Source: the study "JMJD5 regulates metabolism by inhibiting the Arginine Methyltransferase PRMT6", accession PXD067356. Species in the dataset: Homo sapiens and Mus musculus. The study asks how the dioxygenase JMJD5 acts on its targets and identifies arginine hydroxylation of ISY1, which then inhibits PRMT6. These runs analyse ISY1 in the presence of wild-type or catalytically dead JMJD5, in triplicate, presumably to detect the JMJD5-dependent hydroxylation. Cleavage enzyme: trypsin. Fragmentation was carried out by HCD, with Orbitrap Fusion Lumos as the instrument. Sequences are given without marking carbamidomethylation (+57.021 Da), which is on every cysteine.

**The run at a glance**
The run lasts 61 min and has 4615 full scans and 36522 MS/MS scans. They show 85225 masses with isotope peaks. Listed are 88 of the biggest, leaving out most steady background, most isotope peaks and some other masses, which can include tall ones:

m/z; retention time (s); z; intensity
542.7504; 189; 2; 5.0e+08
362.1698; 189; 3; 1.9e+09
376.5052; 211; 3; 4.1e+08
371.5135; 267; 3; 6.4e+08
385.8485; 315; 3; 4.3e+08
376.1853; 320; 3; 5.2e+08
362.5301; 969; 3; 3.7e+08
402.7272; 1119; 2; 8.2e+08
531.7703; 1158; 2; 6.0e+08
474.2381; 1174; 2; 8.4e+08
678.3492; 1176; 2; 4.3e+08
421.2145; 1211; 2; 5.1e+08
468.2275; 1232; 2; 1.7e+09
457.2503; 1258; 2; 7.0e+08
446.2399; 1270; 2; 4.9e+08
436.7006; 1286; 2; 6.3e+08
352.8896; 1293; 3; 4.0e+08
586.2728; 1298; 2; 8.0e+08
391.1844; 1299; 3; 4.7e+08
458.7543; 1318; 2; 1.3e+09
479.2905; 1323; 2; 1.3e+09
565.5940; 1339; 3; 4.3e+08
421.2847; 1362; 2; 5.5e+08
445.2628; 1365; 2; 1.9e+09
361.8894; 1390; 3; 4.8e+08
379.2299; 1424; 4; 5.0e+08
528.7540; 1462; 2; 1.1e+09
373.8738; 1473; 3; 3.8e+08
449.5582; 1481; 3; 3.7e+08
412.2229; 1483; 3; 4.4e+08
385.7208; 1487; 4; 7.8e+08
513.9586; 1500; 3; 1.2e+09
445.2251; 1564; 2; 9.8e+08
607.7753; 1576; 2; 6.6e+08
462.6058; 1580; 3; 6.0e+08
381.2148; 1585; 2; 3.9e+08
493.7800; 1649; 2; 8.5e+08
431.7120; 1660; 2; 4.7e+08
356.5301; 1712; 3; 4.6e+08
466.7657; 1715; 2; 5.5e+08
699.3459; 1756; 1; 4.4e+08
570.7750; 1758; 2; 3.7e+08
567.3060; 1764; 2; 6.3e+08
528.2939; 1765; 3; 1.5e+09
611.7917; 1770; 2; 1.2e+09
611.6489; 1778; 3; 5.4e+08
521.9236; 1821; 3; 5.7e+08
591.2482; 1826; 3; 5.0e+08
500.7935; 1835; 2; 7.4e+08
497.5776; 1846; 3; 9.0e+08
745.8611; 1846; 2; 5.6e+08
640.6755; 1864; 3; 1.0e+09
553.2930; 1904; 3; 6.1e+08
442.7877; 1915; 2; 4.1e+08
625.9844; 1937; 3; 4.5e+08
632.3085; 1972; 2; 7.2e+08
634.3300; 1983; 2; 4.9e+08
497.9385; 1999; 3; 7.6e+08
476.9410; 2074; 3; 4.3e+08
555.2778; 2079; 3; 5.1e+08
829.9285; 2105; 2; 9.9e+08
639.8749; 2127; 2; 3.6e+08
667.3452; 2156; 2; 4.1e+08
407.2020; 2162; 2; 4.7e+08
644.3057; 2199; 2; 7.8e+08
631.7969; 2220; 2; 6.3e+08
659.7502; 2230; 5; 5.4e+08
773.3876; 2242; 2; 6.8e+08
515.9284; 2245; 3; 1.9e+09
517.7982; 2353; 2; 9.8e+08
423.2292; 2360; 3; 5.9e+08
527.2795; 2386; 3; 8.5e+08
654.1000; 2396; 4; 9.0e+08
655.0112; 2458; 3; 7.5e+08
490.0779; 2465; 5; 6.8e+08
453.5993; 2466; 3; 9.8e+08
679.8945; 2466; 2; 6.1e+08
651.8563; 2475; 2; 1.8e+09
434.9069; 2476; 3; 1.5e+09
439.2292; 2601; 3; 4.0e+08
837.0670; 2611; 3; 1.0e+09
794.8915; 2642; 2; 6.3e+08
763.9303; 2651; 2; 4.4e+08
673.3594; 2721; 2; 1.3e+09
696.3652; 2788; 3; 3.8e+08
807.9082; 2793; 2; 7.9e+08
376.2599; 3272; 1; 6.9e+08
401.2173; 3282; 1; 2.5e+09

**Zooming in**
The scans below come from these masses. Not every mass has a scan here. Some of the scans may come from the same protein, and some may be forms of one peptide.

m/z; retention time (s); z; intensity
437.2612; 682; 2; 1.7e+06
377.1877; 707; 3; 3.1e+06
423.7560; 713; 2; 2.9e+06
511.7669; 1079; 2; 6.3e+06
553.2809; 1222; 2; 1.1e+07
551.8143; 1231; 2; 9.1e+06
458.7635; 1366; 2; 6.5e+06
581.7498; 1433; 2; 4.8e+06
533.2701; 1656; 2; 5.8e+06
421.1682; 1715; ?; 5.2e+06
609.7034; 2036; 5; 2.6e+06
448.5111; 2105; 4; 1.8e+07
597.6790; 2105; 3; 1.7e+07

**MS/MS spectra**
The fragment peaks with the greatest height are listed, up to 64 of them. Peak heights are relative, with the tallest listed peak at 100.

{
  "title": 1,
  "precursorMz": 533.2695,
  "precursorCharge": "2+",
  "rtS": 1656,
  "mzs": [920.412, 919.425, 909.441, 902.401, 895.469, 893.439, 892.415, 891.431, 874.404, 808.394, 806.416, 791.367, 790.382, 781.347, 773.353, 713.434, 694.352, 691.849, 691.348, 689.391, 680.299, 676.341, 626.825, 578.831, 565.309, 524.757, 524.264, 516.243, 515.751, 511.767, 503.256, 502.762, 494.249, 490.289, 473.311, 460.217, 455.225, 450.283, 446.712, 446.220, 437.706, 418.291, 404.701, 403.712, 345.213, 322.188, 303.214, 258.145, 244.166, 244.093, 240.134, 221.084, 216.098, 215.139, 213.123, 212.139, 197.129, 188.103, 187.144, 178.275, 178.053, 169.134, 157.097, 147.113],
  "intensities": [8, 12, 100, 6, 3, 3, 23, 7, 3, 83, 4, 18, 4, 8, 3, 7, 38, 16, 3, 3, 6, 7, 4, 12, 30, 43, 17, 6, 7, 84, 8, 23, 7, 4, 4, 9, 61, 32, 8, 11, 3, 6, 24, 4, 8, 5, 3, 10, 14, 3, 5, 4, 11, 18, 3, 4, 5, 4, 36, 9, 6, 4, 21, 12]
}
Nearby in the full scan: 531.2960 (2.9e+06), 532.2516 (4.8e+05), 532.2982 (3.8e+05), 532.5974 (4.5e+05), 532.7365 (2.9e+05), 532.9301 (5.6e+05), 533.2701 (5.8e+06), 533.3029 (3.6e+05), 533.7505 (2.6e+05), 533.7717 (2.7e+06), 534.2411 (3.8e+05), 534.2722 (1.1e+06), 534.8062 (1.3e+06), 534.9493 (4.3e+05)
Sequences that fit:
1. [Carbamyl]-LTNEDFRK - 0.85
Annotated peaks:
- 147.113: y1
- 157.097: b1
- 188.103: int(TN-CO)
- 216.098: int(TN)
- 240.134: b2-H2O
- 244.093: int(NE)
- 258.145: b2
- 303.214: y2
- 404.701: y6++
- 446.220: y7-H2O++
- 446.712: y7-NH3++
- 450.283: y3
- 455.225: y7++
- 460.217: b7++
- 524.264: parent-H2O++
- 524.757: parent-NH3++
- 565.309: y4
- 676.341: y5-H2O
- 694.352: y5
- 790.382: y6-H2O
- 791.367: y6-NH3
- 808.394: y6
- 891.431: y7-H2O
- 892.415: y7-NH3
- 902.401: b7-NH3
- 909.441: y7
- 919.425: b7

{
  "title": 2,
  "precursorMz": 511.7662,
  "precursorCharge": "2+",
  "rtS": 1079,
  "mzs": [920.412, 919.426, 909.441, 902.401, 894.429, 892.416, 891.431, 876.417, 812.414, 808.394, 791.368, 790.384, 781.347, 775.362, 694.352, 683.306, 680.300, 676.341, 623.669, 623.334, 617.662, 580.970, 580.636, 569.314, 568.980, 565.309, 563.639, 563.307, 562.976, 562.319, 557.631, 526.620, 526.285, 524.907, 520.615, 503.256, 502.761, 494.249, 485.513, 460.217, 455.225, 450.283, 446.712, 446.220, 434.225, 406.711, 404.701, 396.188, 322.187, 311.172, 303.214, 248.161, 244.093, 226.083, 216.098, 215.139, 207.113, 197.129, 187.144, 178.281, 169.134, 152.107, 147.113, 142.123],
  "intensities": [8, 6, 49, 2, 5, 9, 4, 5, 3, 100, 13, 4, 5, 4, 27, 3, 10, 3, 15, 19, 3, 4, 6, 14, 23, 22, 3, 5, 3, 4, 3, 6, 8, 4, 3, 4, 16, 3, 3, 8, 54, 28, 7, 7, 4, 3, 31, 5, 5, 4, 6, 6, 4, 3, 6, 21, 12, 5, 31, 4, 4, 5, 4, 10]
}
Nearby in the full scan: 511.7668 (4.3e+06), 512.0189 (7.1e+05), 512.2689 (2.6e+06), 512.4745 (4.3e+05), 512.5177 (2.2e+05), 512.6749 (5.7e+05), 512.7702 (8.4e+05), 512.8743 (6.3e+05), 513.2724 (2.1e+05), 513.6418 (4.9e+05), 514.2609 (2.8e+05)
Relative to scan 1, this peptide measures about 43.01 Da lighter. The peaks in common include scan 1's y2, y3, y4, y5, y6, y6++, y7 and y7++. Moved by the same mass: scan 1's b2 to 215.139, b7 to 876.417.
Sequences that fit:
1. LTNEDFRK - 0.99
Annotated peaks:
- 147.113: y1
- 187.144: a2
- 197.129: b2-H2O
- 215.139: b2
- 216.098: int(TN)
- 226.083: int(NE-H2O)
- 244.093: int(NE)
- 303.214: y2
- 311.172: b3-H2O
- 396.188: y6-NH3++
- 404.701: y6++
- 446.220: y7-H2O++
- 446.712: y7-NH3++
- 450.283: y3
- 455.225: y7++
- 502.761: parent-H2O++
- 503.256: parent-NH3++
- 565.309: y4
- 676.341: y5-H2O
- 694.352: y5
- 790.384: y6-H2O
- 791.368: y6-NH3
- 808.394: y6
- 876.417: b7
- 891.431: y7-H2O
- 892.416: y7-NH3
- 909.441: y7

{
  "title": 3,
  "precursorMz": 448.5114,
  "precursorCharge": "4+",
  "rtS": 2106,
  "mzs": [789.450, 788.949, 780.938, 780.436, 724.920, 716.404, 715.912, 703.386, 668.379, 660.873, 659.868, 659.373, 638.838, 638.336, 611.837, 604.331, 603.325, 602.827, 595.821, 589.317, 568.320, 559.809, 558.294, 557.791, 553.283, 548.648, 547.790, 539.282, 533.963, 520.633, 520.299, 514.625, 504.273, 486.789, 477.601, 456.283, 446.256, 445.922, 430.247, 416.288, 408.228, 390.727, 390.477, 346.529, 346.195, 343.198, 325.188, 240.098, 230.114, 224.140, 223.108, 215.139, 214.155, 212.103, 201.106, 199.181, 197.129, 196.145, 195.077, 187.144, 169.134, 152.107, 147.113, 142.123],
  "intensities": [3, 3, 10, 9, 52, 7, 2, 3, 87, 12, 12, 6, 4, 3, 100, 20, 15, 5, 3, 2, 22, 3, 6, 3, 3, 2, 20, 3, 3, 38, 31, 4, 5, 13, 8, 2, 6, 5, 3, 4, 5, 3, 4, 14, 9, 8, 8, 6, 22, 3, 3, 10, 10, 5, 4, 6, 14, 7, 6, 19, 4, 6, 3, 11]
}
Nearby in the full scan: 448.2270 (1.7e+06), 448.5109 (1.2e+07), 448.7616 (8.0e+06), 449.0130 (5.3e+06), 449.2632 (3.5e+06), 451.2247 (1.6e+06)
Sequences that fit:
1. LTQILSYLRQGTRNK - 0.99
Annotated peaks:
- 147.113: y1
- 187.144: a2
- 197.129: b2-H2O
- 212.103: int(TQ-H2O)
- 215.139: b2
- 230.114: int(TQ)
- 325.188: b3-H2O
- 343.198: b3
- 408.228: y10+++
- 430.247: y7++
- 445.922: y11+++
- 446.256: y11+++ M+1
- 456.283: b4
- 486.789: y8++
- 558.294: y5-NH3
- 559.809: y9-NH3++
- 568.320: y9++
- 602.827: y10-H2O++
- 603.325: y10-NH3++
- 611.837: y10++
- 659.373: y11-H2O++
- 659.868: y11-NH3++
- 668.379: y11++
- 703.386: y6
- 715.912: y12-H2O++
- 716.404: y12-NH3++
- 724.920: y12++
- 780.436: y13-NH3++
- 780.938: y13-NH3++ M+1
- 788.949: y13++
- 789.450: y13++ M+1

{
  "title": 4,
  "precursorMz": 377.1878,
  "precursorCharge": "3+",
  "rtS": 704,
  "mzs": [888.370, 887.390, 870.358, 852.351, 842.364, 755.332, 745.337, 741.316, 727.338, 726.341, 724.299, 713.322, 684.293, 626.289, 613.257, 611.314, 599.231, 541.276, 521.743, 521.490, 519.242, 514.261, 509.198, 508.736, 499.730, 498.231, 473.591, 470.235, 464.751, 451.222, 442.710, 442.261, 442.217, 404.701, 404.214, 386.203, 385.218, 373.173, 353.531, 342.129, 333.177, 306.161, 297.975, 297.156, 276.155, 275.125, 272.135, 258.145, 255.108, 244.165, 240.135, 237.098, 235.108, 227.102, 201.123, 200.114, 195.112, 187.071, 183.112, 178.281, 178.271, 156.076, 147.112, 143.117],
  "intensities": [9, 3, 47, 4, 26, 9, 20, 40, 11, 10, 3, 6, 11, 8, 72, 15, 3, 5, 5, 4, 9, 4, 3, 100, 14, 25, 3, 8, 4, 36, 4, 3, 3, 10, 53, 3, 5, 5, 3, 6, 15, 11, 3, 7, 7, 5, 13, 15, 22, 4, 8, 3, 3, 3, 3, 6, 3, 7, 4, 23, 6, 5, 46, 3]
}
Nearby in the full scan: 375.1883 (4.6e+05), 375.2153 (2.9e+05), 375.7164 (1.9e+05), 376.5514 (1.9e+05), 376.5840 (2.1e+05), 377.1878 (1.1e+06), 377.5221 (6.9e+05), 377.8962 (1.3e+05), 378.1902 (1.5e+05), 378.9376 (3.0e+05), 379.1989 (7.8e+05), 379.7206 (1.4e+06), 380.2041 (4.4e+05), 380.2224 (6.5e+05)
Sequences that fit:
1. IDRPEDAGEK - 0.99
Annotated peaks:
- 147.112: y1
- 187.071: int(DA)
- 201.123: a2
- 227.102: int(PE)
- 258.145: y2-H2O
- 272.135: int(DR)
- 276.155: y2
- 297.156: b5-H2O++
- 306.161: b5++
- 333.177: y3
- 342.129: int(PED)
- 373.173: y7++
- 385.218: b3
- 386.203: y4-H2O
- 404.214: y4
- 442.217: y8-H2O++
- 442.710: y8-NH3++
- 451.222: y8++
- 498.231: int(DRPE)
- 499.730: y9-H2O++
- 508.736: y9++
- 519.242: y5
- 599.231: int(PEDAGE)
- 611.314: b5
- 726.341: b6
- 745.337: y7

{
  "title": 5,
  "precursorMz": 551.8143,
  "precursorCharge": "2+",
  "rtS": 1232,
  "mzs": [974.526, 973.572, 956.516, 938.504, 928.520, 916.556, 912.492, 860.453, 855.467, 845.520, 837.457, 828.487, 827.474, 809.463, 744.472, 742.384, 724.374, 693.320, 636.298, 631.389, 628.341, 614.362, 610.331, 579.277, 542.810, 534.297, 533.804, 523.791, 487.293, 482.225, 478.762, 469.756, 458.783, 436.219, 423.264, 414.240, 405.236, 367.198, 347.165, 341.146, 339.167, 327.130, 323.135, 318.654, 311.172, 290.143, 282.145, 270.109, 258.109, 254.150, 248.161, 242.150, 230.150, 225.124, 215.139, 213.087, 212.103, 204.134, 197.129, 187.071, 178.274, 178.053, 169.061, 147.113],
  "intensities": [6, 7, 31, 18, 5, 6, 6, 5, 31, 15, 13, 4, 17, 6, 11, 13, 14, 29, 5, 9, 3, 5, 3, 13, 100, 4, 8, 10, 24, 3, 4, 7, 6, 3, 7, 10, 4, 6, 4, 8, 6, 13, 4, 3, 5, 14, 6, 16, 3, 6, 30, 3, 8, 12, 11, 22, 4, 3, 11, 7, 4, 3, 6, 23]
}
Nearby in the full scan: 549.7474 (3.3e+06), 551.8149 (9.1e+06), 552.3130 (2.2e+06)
Sequences that fit:
1. EGATIRNITK - 0.99
Annotated peaks:
- 147.113: y1
- 169.061: b2-H2O
- 187.071: b2
- 197.129: int(TI-H2O)
- 215.139: int(TI)
- 230.150: y2-H2O
- 248.161: y2
- 258.109: b3
- 341.146: b4-H2O
- 423.264: y7++
- 458.783: y8++
- 469.756: b9-H2O++
- 478.762: b9++
- 487.293: y9++
- 542.810: parent-H2O++
- 610.331: b6-H2O
- 614.362: y5-NH3
- 628.341: b6
- 631.389: y5
- 724.374: b7-H2O
- 742.384: b7
- 744.472: y6
- 827.474: a8
- 828.487: y7-NH3
- 837.457: b8-H2O
- 845.520: y7
- 855.467: b8
- 916.556: y8
- 928.520: a9
- 938.504: b9-H2O
- 956.516: b9
- 973.572: y9

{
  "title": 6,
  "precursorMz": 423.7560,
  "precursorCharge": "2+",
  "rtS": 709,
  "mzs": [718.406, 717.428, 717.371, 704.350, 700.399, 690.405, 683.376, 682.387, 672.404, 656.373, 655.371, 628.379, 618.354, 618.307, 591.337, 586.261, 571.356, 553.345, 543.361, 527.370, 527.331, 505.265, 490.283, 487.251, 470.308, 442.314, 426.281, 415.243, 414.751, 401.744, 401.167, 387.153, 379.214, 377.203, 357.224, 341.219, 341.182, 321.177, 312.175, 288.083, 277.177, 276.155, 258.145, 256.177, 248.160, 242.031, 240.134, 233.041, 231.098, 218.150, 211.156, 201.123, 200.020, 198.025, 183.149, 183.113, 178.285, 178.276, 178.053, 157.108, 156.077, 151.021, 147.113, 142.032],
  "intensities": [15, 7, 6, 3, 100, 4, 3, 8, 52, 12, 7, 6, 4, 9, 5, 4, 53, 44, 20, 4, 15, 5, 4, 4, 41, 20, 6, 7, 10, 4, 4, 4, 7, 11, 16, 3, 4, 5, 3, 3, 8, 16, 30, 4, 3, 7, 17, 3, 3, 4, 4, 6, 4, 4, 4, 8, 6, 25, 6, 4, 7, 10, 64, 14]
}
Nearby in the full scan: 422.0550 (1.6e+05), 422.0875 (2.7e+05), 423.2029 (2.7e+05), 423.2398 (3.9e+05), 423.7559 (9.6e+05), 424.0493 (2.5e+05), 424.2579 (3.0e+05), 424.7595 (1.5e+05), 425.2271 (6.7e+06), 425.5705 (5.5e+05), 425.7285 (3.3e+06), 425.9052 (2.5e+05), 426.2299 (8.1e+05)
Sequences that fit:
1. RVTITEK - 0.99
Annotated peaks:
- 147.113: y1
- 183.113: int(VT-H2O)
- 201.123: int(VT)
- 231.098: int(TE)
- 256.177: b2
- 258.145: y2-H2O
- 276.155: y2
- 277.177: b5-H2O++
- 357.224: b3
- 377.203: y3
- 414.751: parent-H2O++
- 415.243: parent-NH3++
- 442.314: a4
- 470.308: b4
- 490.283: y4
- 543.361: a5
- 553.345: b5-H2O
- 571.356: b5
- 591.337: y5
- 672.404: a6
- 682.387: b6-H2O
- 683.376: b6-NH3
- 690.405: y6
- 700.399: b6

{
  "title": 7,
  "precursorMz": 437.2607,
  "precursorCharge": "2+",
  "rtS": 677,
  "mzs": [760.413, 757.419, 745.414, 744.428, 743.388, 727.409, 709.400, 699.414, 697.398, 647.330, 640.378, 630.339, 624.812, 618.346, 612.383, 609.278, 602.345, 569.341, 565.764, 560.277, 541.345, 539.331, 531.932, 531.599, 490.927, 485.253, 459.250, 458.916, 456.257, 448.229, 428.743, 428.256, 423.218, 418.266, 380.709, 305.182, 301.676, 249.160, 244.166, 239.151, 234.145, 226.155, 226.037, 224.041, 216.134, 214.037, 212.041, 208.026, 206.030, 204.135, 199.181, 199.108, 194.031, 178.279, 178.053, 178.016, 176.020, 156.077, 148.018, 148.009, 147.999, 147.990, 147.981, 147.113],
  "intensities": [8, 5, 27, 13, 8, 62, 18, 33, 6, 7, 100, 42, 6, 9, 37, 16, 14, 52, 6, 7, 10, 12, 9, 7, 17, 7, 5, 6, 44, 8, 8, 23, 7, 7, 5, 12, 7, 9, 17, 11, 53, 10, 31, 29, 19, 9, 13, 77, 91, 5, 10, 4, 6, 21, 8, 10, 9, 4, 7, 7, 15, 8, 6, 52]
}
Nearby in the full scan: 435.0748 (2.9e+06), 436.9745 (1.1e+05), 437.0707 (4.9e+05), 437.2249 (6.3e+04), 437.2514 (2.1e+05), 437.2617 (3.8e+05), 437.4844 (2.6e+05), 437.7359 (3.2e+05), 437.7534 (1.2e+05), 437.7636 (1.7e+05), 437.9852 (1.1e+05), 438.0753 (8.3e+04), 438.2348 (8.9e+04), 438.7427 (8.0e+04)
Sequences that fit:
1. VRAEIASK - 0.99
Annotated peaks:
- 147.113: y1
- 216.134: y2-H2O
- 234.145: y2
- 239.151: b2-NH3
- 305.182: y3
- 418.266: y4
- 428.256: parent-H2O++
- 428.743: parent-NH3++
- 456.257: b4
- 541.345: a5
- 569.341: b5
- 612.383: a6
- 618.346: y6
- 640.378: b6
- 699.414: a7
- 709.400: b7-H2O
- 727.409: b7
- 757.419: y7-NH3

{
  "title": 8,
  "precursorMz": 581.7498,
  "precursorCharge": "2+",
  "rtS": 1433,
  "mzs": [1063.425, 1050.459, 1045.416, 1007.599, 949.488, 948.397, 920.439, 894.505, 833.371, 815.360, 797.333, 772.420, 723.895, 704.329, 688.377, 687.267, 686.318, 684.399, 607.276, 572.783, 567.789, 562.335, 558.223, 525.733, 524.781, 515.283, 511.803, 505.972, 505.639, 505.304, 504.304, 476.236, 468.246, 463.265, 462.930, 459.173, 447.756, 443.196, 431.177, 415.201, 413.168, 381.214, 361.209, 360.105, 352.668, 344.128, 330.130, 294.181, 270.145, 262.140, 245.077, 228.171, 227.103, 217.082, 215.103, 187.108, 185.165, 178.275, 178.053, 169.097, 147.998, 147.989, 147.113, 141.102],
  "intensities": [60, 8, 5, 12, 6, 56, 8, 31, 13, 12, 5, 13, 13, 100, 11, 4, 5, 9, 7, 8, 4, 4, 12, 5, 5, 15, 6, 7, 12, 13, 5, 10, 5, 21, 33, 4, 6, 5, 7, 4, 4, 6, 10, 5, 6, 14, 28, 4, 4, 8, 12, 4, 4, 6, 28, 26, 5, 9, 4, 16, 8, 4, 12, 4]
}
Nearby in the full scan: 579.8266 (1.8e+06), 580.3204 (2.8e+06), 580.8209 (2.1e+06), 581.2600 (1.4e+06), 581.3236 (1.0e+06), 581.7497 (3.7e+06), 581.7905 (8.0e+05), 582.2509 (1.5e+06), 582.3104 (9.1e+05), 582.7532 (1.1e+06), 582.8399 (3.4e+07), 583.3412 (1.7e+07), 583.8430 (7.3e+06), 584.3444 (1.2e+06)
Sequences that fit:
1. VDDEPMDVDK - 0.99
Annotated peaks:
- 147.113: y1
- 187.108: a2
- 215.103: b2
- 217.082: int(DE-CO)
- 227.103: int(EP)
- 245.077: int(DE)
- 262.140: y2
- 330.130: b3
- 344.128: int(PMD)
- 352.668: y6++
- 360.105: int(DDE)
- 361.209: y3
- 431.177: a4
- 443.196: int(PMDV)
- 459.173: b4
- 476.236: y4
- 558.223: int(PMDVD)
- 607.276: y5
- 686.318: y6-H2O
- 687.267: b6
- 704.329: y6
- 815.360: y7-H2O
- 833.371: y7
- 948.397: y8
- 1045.416: y9-H2O
- 1063.425: y9

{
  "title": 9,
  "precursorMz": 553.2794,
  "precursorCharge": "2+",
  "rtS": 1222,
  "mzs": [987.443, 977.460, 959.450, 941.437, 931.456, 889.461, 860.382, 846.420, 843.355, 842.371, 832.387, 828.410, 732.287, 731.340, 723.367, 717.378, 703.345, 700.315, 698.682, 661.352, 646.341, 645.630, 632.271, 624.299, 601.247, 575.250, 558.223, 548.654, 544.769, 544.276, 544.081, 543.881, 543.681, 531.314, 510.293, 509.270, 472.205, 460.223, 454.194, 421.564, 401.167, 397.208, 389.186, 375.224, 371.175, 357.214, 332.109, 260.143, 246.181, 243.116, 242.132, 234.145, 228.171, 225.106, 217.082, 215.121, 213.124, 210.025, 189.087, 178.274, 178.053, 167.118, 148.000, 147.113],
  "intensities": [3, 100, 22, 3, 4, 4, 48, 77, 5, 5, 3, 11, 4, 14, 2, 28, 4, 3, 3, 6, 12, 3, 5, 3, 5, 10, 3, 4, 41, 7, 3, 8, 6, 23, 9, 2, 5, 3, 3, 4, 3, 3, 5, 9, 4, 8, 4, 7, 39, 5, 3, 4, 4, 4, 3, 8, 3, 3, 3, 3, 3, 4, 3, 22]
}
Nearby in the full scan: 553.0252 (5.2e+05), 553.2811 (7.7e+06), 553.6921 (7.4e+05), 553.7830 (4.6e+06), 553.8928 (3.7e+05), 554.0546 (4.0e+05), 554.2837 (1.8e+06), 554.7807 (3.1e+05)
Sequences that fit:
1. KMEADGVEVK - 0.99
Annotated peaks:
- 147.113: y1
- 228.171: y2-H2O
- 242.132: b2-H2O
- 243.116: b2-NH3
- 246.181: y2
- 260.143: b2
- 357.214: y3-H2O
- 371.175: b3-H2O
- 375.224: y3
- 389.186: b3
- 401.167: int(DGVE)
- 460.223: b4
- 531.314: y5
- 544.276: parent-H2O++
- 544.769: parent-NH3++
- 558.223: b5-NH3
- 575.250: b5
- 632.271: b6
- 646.341: y6
- 703.345: a7
- 717.378: y7
- 731.340: b7
- 828.410: y8-H2O
- 832.387: a8
- 842.371: b8-H2O
- 843.355: b8-NH3
- 846.420: y8
- 860.382: b8
- 931.456: a9
- 941.437: b9-H2O
- 959.450: b9
- 977.460: y9

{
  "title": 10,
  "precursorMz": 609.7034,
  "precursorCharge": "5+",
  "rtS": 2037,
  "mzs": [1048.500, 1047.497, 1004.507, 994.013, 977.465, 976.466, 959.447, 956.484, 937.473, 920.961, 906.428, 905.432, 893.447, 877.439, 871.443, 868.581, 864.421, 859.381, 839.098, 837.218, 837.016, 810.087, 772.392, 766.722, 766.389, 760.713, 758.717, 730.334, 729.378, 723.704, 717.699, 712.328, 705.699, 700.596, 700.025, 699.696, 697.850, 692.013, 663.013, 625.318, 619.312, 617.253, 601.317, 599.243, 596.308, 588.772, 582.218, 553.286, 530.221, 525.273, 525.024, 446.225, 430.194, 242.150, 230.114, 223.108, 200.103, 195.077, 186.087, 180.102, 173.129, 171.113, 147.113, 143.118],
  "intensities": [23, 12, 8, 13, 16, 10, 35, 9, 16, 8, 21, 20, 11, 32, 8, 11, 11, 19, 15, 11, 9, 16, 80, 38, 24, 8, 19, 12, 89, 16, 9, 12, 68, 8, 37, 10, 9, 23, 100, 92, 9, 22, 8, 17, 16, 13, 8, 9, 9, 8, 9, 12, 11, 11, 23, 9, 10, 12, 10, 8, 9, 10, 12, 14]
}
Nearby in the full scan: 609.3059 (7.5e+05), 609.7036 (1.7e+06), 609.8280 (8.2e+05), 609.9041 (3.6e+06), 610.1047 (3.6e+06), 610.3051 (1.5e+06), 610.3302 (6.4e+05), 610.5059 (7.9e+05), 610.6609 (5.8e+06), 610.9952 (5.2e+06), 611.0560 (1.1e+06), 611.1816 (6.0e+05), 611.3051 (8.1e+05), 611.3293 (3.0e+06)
Sequences that fit:
1. TQGQDSLEAQLSSLESSRRVHTSTPSDK - 0.99
Annotated peaks:
- 147.113: y1
- 186.087: int(QG)
- 200.103: int(AQ)
- 230.114: b2
- 242.150: int(QL)
- 446.225: y4
- 530.221: b5
- 596.308: y16+++
- 599.243: b6-H2O
- 617.253: b6
- 625.318: y17+++
- 663.013: y18+++
- 692.013: b19+++
- 705.699: y19+++
- 712.328: b7-H2O
- 729.378: y13++
- 730.334: b7
- 772.392: y21+++
- 810.087: y22+++
- 839.098: y23+++
- 859.381: b8
- 877.439: y24+++
- 937.473: y17++
- 994.013: y18++

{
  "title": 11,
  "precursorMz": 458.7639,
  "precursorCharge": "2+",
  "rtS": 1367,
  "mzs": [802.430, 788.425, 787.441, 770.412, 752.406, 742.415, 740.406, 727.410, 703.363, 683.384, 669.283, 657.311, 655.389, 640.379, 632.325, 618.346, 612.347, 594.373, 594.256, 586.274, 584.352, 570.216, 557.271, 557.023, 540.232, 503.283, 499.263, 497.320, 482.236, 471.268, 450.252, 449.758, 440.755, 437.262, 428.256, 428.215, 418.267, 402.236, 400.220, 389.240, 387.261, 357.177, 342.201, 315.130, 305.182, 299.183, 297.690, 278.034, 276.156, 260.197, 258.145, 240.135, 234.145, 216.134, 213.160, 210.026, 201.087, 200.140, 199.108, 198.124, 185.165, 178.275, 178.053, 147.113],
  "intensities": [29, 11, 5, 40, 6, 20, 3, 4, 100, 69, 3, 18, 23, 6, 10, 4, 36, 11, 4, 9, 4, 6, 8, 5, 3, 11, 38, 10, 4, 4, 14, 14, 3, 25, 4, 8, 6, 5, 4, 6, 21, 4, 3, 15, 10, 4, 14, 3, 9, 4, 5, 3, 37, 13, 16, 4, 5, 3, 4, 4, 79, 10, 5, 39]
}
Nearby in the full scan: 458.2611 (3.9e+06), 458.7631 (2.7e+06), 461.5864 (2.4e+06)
Compared with scan 7, the neutral mass is about 43.01 Da heavier. Recurring here: scan 7's y1, y2, y3, y4 and y6. Shifted by that mass: scan 7's b4 to 499.263, b5 to 612.347, b6 to 683.384, b7 to 770.412.
Sequences that fit:
1. [Carbamyl]-VRAEIASK - 0.80
Annotated peaks:
- 147.113: y1
- 216.134: y2-H2O
- 234.145: y2
- 299.183: b2
- 305.182: y3
- 418.267: y4
- 449.758: parent-H2O++
- 450.252: parent-NH3++
- 471.268: a4
- 482.236: b4-NH3
- 499.263: b4
- 584.352: a5
- 612.347: b5
- 618.346: y6
- 655.389: a6
- 683.384: b6
- 752.406: b7-H2O
- 770.412: b7

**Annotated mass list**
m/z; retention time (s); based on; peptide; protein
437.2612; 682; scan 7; VRAEIASK; IK
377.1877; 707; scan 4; IDRPEDAGEK; KMT2A
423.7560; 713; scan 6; RVTITEK; KMT2A
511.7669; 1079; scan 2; LTNEDFRK; IK
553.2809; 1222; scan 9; KMEADGVEVK; IK
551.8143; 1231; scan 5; EGATIRNITK; IGF2BP1 (or a close relative)
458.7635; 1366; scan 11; [Carbamyl]-VRAEIASK (uncertain); IK, if the peptide is right
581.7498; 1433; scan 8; VDDEPMDVDK; IK
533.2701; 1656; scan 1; [Carbamyl]-LTNEDFRK; IK
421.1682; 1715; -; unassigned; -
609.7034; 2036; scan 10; TQGQDSLEAQLSSLESSRRVHTSTPSDK; KMT2A
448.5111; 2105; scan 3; LTQILSYLRQGTRNK; IK
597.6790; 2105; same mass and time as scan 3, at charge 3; LTQILSYLRQGTRNK; IK

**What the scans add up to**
- Scans 1, 2, 3, 7, 8 and 9: 5 peptides of Protein Red (IK, Q13123). These scans cover residues 31-38, 174-181, 282-296, 389-398 and 544-553 of its 557 residues. Scan 11 may belong here too.
- Scans 4, 6 and 10: 3 peptides of Histone-lysine N-methyltransferase 2A (KMT2A, Q03164). These scans cover residues 2755-2764, 2791-2818 and 2959-2965 of its 3969 residues.